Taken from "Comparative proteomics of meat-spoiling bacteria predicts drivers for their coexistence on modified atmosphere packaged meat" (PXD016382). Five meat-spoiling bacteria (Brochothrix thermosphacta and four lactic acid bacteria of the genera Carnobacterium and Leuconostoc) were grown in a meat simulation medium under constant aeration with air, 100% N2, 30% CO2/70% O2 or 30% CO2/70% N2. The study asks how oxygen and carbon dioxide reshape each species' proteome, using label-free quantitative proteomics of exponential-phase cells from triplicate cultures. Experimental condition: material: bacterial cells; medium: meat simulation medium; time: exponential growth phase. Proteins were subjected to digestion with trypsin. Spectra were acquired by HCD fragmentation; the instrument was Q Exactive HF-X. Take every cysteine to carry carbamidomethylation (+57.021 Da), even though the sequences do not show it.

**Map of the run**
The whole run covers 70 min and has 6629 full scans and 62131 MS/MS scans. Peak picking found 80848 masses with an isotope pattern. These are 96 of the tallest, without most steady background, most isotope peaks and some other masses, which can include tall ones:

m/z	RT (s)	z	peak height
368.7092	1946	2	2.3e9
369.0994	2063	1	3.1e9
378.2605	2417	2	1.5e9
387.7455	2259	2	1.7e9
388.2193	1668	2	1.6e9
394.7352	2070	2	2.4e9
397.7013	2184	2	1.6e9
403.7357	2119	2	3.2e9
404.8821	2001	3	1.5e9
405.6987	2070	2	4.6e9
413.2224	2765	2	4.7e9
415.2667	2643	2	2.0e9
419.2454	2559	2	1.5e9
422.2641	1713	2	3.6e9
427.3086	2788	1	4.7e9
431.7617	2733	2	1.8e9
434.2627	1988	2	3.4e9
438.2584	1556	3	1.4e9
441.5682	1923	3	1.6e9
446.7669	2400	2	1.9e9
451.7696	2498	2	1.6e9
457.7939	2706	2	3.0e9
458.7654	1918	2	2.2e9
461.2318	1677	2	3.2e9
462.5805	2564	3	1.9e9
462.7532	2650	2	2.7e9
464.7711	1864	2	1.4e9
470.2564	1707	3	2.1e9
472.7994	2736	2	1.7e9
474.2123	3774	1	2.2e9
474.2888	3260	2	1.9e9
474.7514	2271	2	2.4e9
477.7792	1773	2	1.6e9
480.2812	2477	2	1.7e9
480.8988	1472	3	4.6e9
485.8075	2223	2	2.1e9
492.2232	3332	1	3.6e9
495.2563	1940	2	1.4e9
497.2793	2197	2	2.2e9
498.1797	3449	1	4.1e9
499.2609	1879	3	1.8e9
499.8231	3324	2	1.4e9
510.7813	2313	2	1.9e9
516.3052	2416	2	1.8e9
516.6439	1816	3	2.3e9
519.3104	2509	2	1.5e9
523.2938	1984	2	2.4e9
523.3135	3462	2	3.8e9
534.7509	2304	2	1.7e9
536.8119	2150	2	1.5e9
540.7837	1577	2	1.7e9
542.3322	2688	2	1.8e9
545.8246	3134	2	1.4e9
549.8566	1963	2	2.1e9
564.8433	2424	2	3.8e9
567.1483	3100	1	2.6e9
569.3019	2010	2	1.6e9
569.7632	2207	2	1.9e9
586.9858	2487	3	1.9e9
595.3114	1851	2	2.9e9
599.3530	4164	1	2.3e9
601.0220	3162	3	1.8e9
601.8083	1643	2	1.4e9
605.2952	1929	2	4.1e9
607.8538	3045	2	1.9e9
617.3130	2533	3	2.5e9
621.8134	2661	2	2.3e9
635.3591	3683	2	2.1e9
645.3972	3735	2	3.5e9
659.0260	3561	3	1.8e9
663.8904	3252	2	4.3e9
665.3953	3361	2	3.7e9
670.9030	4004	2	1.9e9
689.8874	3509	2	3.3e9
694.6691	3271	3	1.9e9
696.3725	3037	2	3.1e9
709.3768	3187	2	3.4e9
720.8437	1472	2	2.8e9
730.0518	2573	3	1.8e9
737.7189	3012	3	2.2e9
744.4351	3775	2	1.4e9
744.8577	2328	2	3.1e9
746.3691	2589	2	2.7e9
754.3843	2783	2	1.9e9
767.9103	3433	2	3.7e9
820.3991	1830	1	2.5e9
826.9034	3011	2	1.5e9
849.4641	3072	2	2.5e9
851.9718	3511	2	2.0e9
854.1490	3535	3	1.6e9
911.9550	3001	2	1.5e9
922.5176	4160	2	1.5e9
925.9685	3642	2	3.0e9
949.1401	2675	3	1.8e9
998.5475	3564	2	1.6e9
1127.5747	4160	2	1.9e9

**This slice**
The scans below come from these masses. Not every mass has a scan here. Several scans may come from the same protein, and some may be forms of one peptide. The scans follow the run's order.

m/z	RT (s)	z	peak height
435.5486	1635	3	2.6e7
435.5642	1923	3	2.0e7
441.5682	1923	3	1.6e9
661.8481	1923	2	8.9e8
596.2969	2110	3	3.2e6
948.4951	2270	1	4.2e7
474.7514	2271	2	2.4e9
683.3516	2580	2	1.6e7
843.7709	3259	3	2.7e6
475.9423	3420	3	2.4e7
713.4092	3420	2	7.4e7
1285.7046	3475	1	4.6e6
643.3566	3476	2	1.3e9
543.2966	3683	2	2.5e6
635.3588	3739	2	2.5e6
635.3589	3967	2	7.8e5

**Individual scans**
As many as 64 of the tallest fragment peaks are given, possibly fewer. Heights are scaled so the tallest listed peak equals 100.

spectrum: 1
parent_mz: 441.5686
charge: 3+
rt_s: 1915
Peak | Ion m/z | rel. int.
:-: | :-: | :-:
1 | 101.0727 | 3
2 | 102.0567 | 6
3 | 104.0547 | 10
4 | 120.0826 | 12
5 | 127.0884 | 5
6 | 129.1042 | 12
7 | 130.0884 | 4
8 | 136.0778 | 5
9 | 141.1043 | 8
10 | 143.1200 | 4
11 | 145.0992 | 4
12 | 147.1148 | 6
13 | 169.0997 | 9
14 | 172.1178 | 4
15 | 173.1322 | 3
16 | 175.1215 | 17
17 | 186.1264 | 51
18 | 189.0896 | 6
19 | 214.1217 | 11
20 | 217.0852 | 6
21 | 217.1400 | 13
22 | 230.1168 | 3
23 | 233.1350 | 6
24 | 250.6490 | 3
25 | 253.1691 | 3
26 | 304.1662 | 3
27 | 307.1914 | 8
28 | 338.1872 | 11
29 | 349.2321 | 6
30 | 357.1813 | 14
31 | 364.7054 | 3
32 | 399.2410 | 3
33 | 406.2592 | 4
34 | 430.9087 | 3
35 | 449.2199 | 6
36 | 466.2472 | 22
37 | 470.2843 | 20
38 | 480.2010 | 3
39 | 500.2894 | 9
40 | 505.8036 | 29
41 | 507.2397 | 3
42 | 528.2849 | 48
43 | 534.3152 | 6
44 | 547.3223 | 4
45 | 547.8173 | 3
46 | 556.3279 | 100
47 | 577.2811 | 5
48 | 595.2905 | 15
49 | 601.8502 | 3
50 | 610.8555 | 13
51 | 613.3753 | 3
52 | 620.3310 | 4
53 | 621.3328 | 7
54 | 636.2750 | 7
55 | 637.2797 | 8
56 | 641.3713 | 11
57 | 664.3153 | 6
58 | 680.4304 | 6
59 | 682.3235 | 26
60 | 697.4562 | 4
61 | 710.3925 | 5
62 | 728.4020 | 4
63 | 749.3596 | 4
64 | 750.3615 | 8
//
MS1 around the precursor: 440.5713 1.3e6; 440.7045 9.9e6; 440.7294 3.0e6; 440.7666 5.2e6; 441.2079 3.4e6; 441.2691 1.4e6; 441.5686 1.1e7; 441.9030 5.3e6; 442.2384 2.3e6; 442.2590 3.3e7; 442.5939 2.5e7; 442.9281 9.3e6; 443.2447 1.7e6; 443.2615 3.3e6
Best hit: LREEISEQYR [near certain]
From: Formate acetyltransferase (pflB, A0AAW9KBM5)
Peak identities:
528.2849,b4
682.3235,y5
466.2472,y3
175.1215,y1
595.2905,y4
641.3713,b5
338.1872,y2
500.2894,a4
664.3153,y5-H2O
102.0567,immonium E
449.2199,y3-NH3
127.0884,b2-NH3++
136.0778,immonium Y
710.3925,b6-H2O
577.2811,y4-H2O
728.4020,b6
613.3753,a5
364.7054,b6++
399.2410,b3
253.1691,b2-NH3
101.0727,immonium Q

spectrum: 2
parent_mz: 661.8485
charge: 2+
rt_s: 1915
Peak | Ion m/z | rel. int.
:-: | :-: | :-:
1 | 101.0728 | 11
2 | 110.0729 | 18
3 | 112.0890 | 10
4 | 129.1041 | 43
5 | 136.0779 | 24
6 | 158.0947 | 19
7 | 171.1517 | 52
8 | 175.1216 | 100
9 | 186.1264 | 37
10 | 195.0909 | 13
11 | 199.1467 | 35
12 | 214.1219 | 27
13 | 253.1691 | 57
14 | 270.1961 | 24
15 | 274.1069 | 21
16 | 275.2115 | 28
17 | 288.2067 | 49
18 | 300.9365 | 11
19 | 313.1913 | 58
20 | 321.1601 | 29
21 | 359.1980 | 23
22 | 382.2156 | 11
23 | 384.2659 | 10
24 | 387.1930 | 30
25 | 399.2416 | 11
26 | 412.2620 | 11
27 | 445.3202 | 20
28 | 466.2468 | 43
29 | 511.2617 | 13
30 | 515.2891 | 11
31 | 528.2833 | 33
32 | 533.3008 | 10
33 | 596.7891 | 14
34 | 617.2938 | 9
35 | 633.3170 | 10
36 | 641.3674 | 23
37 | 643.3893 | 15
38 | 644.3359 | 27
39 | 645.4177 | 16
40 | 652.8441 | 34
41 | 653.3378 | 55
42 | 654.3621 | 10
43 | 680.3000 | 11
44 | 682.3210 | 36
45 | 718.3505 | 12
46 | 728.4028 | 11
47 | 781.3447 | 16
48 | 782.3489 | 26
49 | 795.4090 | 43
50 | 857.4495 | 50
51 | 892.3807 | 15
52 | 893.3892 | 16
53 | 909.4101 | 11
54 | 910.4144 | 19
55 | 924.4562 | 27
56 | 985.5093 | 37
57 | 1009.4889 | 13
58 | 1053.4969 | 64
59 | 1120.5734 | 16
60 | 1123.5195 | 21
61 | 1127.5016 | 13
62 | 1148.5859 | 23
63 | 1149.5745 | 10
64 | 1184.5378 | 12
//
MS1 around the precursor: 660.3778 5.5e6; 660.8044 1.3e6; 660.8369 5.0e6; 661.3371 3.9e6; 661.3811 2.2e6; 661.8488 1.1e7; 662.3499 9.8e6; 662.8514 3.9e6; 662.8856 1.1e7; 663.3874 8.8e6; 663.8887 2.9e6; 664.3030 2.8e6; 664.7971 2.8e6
The same neutral mass as scan 1, at another charge and at about the same time. The peaks in common include scan 1's b3, b4, b5, b6, y1, y3 and y5.
Best hit: LREEISEQYR [near certain]
From: Formate acetyltransferase (pflB, A0AAW9KBM5)
Peak identities:
175.1216,y1
1053.4969,y8
253.1691,b2-NH3
653.3378,parent-NH3++
857.4495,b7
466.2468,y3
795.4090,y6
985.5093,b8
682.3210,y5
652.8441,parent-H2O++
528.2833,b4
321.1601,y2-NH3
924.4562,y7
270.1961,b2
136.0779,immonium Y
1148.5859,b9
641.3674,b5
158.0947,y1-NH3
1120.5734,a9
596.7891,y9-NH3++
511.2617,b4-NH3
728.4028,b6
399.2416,b3
101.0728,immonium Q
382.2156,b3-NH3
112.0890,immonium R-NH3

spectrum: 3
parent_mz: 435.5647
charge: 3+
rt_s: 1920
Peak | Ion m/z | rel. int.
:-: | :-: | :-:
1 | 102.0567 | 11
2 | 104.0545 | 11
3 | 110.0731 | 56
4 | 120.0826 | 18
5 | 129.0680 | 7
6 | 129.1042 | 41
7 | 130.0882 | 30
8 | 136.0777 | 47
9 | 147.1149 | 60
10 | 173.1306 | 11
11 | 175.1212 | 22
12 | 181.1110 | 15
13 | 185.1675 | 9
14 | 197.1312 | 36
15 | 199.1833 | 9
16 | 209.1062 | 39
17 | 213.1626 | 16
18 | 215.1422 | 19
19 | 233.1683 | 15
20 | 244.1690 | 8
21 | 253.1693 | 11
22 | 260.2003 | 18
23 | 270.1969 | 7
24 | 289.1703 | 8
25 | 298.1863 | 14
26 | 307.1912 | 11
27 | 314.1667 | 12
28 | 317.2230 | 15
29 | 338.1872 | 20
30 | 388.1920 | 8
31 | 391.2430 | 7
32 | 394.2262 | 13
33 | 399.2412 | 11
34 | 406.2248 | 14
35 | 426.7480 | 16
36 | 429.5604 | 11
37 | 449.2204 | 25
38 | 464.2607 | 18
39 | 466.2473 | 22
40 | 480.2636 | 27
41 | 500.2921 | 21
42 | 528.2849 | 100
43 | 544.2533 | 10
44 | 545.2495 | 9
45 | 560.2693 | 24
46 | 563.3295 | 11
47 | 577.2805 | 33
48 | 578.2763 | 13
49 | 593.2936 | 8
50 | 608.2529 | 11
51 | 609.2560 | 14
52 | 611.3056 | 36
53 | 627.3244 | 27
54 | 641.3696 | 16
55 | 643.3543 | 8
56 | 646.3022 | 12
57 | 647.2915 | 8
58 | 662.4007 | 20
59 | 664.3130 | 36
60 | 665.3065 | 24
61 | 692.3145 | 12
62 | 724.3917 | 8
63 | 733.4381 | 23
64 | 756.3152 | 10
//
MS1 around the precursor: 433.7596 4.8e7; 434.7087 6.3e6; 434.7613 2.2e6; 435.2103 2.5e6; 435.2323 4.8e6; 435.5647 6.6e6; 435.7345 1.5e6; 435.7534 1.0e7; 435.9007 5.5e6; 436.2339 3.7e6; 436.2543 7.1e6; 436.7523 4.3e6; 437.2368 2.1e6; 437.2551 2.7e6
Compared with scan 2, the neutral mass is about 18.01 Da lighter. The peaks in common include that scan's b2, b3, b4, b5, y1 and y3. Moved by the same mass: scan 2's y5 to 664.3130.
Best hit: LREEISE(-h2o)QYR [likely] / LREEIS(-h2o)EQYR [long shot]
From: Formate acetyltransferase (pflB, A0AAW9KBM5)
Peak identities, taking the likeliest candidate:
528.2849,b4
136.0777,immonium Y
664.3130,y5
577.2805,y4
449.2204,y3-NH3
466.2473,y3
175.1212,y1
500.2921,a4
338.1872,y2
641.3696,b5
646.3022,y5-H2O
399.2412,b3
429.5604,parent-H2O+++
253.1693,b2-NH3
102.0567,immonium E
647.2915,y5-NH3
270.1969,b2

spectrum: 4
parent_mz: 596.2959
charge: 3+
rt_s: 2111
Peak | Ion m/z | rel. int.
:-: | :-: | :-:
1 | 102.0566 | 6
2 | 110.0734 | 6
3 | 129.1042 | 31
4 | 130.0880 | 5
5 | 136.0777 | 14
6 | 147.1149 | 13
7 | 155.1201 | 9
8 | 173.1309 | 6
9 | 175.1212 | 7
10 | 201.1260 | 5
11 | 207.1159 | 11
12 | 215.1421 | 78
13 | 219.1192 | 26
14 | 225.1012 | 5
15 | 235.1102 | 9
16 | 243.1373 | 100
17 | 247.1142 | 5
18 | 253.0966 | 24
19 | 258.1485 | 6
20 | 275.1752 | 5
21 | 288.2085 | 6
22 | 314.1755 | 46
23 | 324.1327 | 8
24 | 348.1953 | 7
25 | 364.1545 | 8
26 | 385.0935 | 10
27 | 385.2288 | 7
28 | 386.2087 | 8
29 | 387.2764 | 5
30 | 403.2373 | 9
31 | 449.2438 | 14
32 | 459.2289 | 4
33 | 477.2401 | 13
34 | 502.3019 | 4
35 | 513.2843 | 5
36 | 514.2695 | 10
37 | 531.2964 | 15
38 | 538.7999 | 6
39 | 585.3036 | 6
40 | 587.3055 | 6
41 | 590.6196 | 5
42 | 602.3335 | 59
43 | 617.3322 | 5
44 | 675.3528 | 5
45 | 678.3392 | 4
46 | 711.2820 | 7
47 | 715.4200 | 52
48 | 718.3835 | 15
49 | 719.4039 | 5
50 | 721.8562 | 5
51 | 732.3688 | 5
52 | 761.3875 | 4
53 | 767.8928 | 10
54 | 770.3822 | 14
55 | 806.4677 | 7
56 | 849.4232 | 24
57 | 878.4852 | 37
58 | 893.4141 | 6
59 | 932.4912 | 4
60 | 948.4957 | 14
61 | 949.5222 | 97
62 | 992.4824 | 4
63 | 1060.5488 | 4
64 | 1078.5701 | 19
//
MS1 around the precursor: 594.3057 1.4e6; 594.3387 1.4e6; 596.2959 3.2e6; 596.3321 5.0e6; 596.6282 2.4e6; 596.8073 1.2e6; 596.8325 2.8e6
Best hit: DHANTGN(deam)KVMTDDVIR [very likely] / DHAN(deam)TGNKVMTDDVIR [long shot]
From: Formate acetyltransferase (pflB, A0AAW9KBM5)
Peak identities, taking the likeliest candidate:
849.4232,y7
253.0966,b2
718.3835,y6
948.4957,y8
767.8928,y14++
324.1327,b3
175.1212,y1
711.2820,b7
587.3055,y10-H2O++
538.7999,y9++
110.0734,immonium H
288.2085,y2
387.2764,y3
675.3528,y12++
617.3322,y5
732.3688,y13++
225.1012,a2
590.6196,parent-NH3+++
502.3019,y4

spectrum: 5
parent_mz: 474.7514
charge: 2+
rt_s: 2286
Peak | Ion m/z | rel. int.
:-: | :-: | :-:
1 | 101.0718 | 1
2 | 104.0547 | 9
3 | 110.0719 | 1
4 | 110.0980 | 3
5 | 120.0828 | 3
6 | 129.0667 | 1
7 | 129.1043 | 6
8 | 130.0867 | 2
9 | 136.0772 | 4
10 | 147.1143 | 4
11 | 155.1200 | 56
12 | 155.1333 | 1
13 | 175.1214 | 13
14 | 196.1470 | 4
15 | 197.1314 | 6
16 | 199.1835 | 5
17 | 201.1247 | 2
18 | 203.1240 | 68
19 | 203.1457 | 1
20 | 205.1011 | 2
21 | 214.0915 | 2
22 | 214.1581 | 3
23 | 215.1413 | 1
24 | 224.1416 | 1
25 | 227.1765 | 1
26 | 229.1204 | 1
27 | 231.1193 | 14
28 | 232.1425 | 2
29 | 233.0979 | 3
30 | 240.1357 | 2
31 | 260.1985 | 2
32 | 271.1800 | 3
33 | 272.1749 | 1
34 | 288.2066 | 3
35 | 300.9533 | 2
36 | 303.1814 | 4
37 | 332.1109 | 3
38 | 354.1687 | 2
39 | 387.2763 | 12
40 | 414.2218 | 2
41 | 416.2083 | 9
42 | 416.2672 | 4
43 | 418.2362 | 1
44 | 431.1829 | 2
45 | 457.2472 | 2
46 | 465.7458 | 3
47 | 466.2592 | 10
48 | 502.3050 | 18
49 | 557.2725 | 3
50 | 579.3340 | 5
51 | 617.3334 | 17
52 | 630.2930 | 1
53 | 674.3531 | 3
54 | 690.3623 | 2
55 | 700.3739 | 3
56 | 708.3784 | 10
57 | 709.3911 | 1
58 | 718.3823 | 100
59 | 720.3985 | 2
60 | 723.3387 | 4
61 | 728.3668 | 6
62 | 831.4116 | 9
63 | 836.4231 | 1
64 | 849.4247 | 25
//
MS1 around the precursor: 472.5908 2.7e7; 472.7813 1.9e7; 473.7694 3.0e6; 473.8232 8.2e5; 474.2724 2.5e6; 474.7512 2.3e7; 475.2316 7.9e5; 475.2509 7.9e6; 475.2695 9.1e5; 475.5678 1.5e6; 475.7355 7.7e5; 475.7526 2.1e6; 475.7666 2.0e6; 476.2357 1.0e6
Relative to scan 4, the neutral mass is about 838.38 Da lighter. The peaks in common include that scan's y1, y2, y3, y4, y5, y6 and y7.
Best hit: VMTDDVIR [near certain]
From: Formate acetyltransferase (pflB, A0AAW9KBM5)
Peak identities:
718.3823,y6
203.1240,a2
849.4247,y7
502.3050,y4
617.3334,y5
231.1193,b2
175.1214,y1
387.2763,y3
104.0547,immonium M
416.2083,y7-H2O++
831.4116,y7-H2O
465.7458,parent-H2O++
288.2066,y2
233.0979,int. MT
332.1109,int. TDD
271.1800,y2-NH3
700.3739,y6-H2O
431.1829,int. TDDV
205.1011,int. MT-CO
Looks chimeric with: QIEYLAGR (2+), giving y2 232.1425, y3 303.1814, y4 416.2672, y5 579.3340, y6 708.3784

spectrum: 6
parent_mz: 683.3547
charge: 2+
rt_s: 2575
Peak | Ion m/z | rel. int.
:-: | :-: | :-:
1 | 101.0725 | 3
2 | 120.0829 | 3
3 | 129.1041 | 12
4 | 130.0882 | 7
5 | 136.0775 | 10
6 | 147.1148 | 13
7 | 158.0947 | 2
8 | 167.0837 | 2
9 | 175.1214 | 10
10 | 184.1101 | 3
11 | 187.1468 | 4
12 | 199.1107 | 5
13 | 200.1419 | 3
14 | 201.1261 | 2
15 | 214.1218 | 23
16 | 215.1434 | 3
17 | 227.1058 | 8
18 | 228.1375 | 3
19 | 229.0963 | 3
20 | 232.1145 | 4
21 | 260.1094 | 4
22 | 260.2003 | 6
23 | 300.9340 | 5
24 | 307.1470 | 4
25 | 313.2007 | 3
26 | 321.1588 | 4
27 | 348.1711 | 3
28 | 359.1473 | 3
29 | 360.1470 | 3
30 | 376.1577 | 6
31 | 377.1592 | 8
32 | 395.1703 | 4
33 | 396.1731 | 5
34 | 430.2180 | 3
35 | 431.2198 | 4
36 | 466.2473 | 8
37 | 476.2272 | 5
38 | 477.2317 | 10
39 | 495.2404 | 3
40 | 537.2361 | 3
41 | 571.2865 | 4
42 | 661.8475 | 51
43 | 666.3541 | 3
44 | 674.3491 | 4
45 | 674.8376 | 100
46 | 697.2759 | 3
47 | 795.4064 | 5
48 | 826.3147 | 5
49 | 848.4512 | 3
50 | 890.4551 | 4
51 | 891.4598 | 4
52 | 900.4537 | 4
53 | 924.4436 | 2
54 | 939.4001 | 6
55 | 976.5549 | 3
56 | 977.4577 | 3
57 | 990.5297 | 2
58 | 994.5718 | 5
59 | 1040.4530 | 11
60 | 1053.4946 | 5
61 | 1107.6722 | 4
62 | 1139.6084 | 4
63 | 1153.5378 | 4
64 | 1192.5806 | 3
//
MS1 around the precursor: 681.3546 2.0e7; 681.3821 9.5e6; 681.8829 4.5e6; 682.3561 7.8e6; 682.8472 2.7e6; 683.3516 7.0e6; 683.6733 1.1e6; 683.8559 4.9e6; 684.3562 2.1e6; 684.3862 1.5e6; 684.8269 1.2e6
Best hit: (carb)-LREEISEQYR [toss-up]
From: Formate acetyltransferase (pflB, A0AAW9KBM5), if the peptide is right
Peak identities:
674.8376,parent-NH3++
129.1041,a1
175.1214,y1
136.0775,immonium Y
466.2473,y3
1053.4946,y8
795.4064,y6
900.4537,b7
571.2865,b4
674.3491,parent-H2O++
321.1588,y2-NH3
666.3541,b5-H2O
1192.5806,y9-NH3
313.2007,b2
101.0725,immonium Q
924.4436,y7
158.0947,y1-NH3

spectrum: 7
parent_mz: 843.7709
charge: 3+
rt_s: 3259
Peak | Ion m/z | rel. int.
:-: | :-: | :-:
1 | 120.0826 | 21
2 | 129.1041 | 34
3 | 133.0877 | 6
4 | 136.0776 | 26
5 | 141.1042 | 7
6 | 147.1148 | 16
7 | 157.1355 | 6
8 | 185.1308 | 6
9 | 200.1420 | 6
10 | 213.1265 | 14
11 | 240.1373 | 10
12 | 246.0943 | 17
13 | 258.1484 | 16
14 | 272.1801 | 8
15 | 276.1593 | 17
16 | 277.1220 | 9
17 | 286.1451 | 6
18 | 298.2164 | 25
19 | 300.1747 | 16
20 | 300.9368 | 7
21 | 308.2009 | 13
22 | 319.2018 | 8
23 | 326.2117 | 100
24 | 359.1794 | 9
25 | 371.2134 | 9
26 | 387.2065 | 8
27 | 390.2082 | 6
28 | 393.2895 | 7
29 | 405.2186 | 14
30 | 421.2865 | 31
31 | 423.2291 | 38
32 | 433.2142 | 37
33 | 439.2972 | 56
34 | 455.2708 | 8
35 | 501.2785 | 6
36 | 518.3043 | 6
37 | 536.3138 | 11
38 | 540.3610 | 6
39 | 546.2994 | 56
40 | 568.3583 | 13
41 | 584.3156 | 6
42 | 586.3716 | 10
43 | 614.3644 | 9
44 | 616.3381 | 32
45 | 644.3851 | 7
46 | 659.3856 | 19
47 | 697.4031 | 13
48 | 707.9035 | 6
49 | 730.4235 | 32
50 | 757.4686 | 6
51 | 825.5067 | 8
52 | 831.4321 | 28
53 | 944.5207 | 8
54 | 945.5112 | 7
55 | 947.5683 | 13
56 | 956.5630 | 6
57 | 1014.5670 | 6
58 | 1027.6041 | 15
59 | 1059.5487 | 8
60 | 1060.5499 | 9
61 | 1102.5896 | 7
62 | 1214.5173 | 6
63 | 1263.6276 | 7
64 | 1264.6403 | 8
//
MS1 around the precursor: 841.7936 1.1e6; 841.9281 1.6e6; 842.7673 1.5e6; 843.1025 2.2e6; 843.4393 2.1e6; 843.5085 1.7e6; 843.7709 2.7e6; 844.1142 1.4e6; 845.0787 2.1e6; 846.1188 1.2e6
Best hit: ALGQIKEMAASYGFDISQPAETAK with an M+3 precursor [likely] / ALGQ(deam)IKEMAASYGFDISQPAETAK with an M+2 precursor [long shot]
From: Formate acetyltransferase (pflB, A0AAW9KBM5)
Peak identities, taking the likeliest candidate:
129.1041,y1-H2O
616.3381,y6
831.4321,y8
136.0776,immonium Y
120.0826,immonium F
147.1148,y1
1060.5499,y10 M+1
319.2018,y3
1059.5487,y10
1264.6403,y12 M+1
944.5207,y9
1263.6276,y12
501.2785,y5-H2O
157.1355,a2
185.1308,b2
200.1420,y2-H2O

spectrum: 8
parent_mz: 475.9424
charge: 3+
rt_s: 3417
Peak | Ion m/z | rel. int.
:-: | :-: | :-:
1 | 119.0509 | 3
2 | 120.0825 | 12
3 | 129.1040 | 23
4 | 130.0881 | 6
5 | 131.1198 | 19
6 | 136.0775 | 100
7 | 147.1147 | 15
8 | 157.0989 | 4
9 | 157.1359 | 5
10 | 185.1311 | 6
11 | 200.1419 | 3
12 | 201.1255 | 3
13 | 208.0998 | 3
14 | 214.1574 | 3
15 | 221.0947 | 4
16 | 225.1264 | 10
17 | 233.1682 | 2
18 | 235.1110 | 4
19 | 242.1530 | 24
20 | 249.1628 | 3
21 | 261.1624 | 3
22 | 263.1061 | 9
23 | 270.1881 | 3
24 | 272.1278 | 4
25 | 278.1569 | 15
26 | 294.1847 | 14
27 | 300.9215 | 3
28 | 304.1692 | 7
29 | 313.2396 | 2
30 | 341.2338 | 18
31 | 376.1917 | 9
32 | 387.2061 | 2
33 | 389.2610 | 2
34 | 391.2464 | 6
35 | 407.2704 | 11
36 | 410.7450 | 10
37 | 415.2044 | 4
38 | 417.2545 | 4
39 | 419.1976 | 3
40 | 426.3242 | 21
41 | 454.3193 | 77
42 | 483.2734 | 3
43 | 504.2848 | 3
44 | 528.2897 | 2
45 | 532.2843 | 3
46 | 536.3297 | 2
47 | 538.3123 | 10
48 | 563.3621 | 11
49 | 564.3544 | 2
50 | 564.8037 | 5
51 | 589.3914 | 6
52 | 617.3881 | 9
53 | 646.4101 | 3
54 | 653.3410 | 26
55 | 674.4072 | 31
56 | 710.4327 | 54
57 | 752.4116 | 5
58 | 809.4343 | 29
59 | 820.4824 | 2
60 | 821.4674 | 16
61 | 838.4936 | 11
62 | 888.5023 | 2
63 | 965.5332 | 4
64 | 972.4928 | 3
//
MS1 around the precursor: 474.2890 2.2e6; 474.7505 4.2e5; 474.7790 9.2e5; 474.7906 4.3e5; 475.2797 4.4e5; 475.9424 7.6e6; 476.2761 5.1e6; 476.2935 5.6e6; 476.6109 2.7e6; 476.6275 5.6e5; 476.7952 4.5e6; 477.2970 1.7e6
Best hit: RIALYGVDFLMK [near certain]
From: Formate acetyltransferase (pflB, A0AAW9KBM5)
Peak identities:
136.0775,immonium Y
454.3193,b4
674.4072,b6
809.4343,y7
653.3410,y5
129.1040,y1-H2O
426.3242,a4
341.2338,b3
278.1569,y2
147.1147,y1
120.0825,immonium F
538.3123,y4
617.3881,b5
263.1061,int. DF
376.1917,int. DFL
589.3914,a5
130.0881,y1-NH3
391.2464,y3
185.1311,int. IA
157.1359,int. IA-CO
752.4116,y6
272.1278,int. GVD
157.0989,int. GV
235.1110,int. DF-CO
221.0947,int. YG
646.4101,a6
261.1624,int. FL
972.4928,y8
419.1976,int. GVDF
313.2396,a3
888.5023,b8
233.1682,int. FL-CO
Looks chimeric with: IQFGVLFK (2+), giving b2 242.1530, y2 294.1847, y3 407.2704, y5 563.3621, y6 710.4327, y7 838.4936

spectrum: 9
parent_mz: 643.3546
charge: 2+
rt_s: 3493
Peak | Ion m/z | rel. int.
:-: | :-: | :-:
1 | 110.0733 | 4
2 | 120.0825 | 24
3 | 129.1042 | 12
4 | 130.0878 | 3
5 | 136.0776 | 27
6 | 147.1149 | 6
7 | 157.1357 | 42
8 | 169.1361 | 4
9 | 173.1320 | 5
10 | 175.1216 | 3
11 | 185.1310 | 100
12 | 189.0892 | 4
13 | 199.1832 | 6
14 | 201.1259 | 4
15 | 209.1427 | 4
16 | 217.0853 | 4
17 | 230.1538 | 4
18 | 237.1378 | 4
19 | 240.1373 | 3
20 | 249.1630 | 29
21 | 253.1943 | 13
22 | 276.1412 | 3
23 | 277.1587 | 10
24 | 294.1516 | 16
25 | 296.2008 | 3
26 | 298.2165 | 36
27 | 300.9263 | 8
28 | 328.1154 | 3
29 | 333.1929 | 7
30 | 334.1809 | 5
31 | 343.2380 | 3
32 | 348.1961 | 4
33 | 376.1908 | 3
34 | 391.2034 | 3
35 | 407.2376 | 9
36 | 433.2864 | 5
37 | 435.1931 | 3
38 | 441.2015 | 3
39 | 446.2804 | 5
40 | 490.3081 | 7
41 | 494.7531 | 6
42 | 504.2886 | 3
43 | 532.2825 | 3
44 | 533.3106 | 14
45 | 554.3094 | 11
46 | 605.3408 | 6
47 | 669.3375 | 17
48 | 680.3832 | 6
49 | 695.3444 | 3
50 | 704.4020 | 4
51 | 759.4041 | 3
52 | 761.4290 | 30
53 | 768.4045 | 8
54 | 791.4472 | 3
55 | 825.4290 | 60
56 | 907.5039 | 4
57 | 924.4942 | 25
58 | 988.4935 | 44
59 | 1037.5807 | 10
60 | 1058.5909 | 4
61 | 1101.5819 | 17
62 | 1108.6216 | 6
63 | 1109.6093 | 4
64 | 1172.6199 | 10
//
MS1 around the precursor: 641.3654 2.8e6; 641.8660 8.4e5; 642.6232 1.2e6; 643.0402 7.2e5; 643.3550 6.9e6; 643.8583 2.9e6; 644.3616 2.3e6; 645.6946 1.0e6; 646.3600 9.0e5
Best hit: IALYGVDFLM(ox)K [near certain]
From: Formate acetyltransferase (pflB, A0AAW9KBM5)
Peak identities:
185.1310,b2
825.4290,y7
988.4935,y8
157.1357,a2
298.2165,b3
761.4290,y7-CH4SO
249.1630,int. LY-CO
136.0776,immonium Y
924.4942,y8-CH4SO
120.0825,immonium F
669.3375,y5
1101.5819,y9
294.1516,y2
129.1042,y1-H2O
554.3094,y4
1037.5807,y9-CH4SO
277.1587,int. LY
1172.6199,y10
407.2376,y3
768.4045,y6
490.3081,y4-CH4SO
494.7531,y8++
147.1149,y1
1108.6216,y10-CH4SO
605.3408,y5-CH4SO
334.1809,int. LYG
348.1961,int. ALY
230.1538,y2-CH4SO
130.0878,y1-NH3
343.2380,y3-CH4SO
276.1412,y2-H2O
376.1908,y6-NH3++
435.1931,int. YGVD

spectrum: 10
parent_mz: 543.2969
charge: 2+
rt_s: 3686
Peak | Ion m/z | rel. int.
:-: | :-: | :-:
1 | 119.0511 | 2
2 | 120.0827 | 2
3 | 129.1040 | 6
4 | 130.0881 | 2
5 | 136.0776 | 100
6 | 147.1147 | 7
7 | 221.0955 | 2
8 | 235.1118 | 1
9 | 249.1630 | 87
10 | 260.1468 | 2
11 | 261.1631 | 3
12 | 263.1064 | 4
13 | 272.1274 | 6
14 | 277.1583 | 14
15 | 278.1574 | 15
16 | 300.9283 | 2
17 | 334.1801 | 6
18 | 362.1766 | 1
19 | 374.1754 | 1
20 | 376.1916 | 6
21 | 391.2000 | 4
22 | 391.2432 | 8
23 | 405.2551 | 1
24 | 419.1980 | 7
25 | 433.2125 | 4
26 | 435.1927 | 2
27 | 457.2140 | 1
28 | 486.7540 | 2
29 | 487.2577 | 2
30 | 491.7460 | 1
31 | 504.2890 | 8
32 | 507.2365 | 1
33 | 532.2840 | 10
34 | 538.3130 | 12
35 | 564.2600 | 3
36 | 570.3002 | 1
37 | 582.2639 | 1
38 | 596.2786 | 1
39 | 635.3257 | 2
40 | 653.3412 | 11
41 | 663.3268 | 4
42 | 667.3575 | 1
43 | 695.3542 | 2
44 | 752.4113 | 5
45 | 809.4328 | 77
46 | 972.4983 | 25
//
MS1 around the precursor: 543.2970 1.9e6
Against scan 8, this peptide measures about 340.23 Da lighter. Recurring here: that scan's y1, y2, y3, y4, y5, y6, y7 and y8. Moved by the same mass: scan 8's b5 to 277.1583 (b2 here), b6 to 334.1801 (b3 here).
Best hit: LYGVDFLMK [near certain]
From: Formate acetyltransferase (pflB, A0AAW9KBM5)
Peak identities:
136.0776,immonium Y
249.1630,a2
809.4328,y7
972.4983,y8
278.1574,y2
277.1583,b2
538.3130,y4
653.3412,y5
391.2432,y3
419.1980,int. GVDF
147.1147,y1
272.1274,int. GVD
376.1916,int. DFL
129.1040,y1-H2O
334.1801,b3
752.4113,y6
263.1064,int. DF
261.1631,int. FL
120.0827,immonium F
130.0881,y1-NH3
221.0955,int. YG
635.3257,y5-H2O
695.3542,b6
435.1927,int. YGVD
487.2577,y8++ M+1
486.7540,y8++
260.1468,y2-H2O
235.1118,int. DF-CO
667.3575,a6
507.2365,int. DFLM
362.1766,int. VDF

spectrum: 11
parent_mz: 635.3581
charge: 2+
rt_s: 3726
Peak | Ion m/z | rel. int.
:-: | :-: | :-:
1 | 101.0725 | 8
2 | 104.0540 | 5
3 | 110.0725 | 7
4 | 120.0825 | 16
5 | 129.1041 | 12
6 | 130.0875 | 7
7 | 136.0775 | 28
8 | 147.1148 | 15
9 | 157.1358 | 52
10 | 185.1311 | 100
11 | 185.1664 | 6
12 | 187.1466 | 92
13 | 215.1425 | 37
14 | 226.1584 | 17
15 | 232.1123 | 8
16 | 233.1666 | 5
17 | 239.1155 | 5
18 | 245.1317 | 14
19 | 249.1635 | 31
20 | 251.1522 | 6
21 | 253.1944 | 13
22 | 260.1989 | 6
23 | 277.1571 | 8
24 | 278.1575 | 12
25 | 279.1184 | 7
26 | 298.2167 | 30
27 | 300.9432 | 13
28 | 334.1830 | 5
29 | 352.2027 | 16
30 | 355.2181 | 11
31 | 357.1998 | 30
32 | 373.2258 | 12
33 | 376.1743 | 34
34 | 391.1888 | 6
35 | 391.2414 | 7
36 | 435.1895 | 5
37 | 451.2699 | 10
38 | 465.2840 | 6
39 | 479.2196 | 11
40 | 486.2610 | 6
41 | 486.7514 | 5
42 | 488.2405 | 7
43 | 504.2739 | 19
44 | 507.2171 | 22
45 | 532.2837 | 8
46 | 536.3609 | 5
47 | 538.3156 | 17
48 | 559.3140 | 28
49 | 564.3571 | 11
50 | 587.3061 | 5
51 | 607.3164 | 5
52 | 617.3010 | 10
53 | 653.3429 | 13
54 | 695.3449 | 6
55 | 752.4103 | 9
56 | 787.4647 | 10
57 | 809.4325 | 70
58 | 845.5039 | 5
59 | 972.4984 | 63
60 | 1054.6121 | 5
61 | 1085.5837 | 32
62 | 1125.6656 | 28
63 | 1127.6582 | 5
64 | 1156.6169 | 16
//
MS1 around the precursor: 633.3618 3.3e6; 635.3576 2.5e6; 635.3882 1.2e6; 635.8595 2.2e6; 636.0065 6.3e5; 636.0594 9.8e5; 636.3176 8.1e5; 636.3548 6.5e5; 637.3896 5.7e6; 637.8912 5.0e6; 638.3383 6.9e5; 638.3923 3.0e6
Against scan 9, this peptide measures about 15.99 Da lighter. The peaks in common include that scan's b2, b3 and y1. Moved by the same mass: that scan's y2 to 278.1575, y3 to 391.2414, y4 to 538.3156, y5 to 653.3429, y6 to 752.4103.
Best hit: IALYGVDFLMK [near certain]
From: Formate acetyltransferase (pflB, A0AAW9KBM5)
Peak identities:
185.1311,b2
809.4325,y7
972.4984,y8
157.1358,a2
1085.5837,y9
249.1635,int. LY-CO
298.2167,b3
136.0775,immonium Y
538.3156,y4
1156.6169,y10
120.0825,immonium F
147.1148,y1
653.3429,y5
129.1041,y1-H2O
278.1575,y2
752.4103,y6
277.1571,int. LY
391.2414,y3
130.0875,y1-NH3
334.1830,int. LYG
486.7514,y8++
435.1895,int. YGVD
104.0540,immonium M

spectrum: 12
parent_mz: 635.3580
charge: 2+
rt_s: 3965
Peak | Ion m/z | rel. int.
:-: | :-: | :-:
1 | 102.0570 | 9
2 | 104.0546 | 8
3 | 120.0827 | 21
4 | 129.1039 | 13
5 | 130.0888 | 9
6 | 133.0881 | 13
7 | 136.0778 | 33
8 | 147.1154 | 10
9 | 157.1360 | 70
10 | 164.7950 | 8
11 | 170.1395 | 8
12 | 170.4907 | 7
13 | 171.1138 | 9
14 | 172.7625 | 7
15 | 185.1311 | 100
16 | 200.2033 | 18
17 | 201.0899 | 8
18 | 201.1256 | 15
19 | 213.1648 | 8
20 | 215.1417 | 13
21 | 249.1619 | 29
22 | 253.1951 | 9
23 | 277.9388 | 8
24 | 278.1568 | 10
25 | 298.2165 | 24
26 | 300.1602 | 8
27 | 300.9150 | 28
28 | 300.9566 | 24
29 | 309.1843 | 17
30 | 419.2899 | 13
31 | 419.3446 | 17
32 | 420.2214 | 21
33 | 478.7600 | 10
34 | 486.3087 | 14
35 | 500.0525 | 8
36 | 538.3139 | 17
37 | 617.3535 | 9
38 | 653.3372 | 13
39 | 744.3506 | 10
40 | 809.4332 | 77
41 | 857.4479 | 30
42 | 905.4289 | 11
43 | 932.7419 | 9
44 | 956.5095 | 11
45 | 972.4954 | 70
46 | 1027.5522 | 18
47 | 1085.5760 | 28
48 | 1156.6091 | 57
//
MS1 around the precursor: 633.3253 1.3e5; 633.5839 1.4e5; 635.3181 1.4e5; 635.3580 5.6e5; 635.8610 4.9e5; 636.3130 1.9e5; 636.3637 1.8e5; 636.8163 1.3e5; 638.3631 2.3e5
Same precursor as scan 11, but 4 min later. The peaks in common include scan 11's y1, y2, y4, y5, y7, y8, y9 and y10.
Best hit: IALYGVDFLMK [near certain]
From: Formate acetyltransferase (pflB, A0AAW9KBM5)
Peak identities:
185.1311,b2
809.4332,y7
157.1360,a2
972.4954,y8
1156.6091,y10
136.0778,immonium Y
1085.5760,y9
298.2165,b3
120.0827,immonium F
538.3139,y4
653.3372,y5
129.1039,y1-H2O
278.1568,y2
147.1154,y1
130.0888,y1-NH3
104.0546,immonium M

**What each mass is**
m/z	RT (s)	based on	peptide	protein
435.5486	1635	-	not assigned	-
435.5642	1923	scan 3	LREEISE(-h2o)QYR (site uncertain)	pflB
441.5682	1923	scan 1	LREEISEQYR	pflB
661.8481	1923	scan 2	LREEISEQYR	pflB
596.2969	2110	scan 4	DHANTGN(deam)KVMTDDVIR (site uncertain)	pflB
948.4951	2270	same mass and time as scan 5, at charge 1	VMTDDVIR	pflB
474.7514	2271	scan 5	VMTDDVIR	pflB
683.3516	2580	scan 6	(carb)-LREEISEQYR (only a guess)	pflB, if the peptide is right
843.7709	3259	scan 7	ALGQIKEMAASYGFDISQPAETAK with an M+3 precursor (uncertain)	pflB
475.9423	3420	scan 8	RIALYGVDFLMK	pflB
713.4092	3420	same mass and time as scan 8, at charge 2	RIALYGVDFLMK	pflB
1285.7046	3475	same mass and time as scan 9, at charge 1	IALYGVDFLM(ox)K	pflB
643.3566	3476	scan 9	IALYGVDFLM(ox)K	pflB
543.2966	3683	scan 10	LYGVDFLMK	pflB
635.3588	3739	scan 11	IALYGVDFLMK	pflB
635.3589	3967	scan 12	IALYGVDFLMK	pflB

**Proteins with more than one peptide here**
- Scans 1, 2, 3, 4, 5, 7, 8, 9, 10, 11 and 12: 7 peptides of Formate acetyltransferase (pflB, A0AAW9KBM5). These scans cover residues 176-187 and 192-241 of its 748 residues. Scan 6 may belong here too.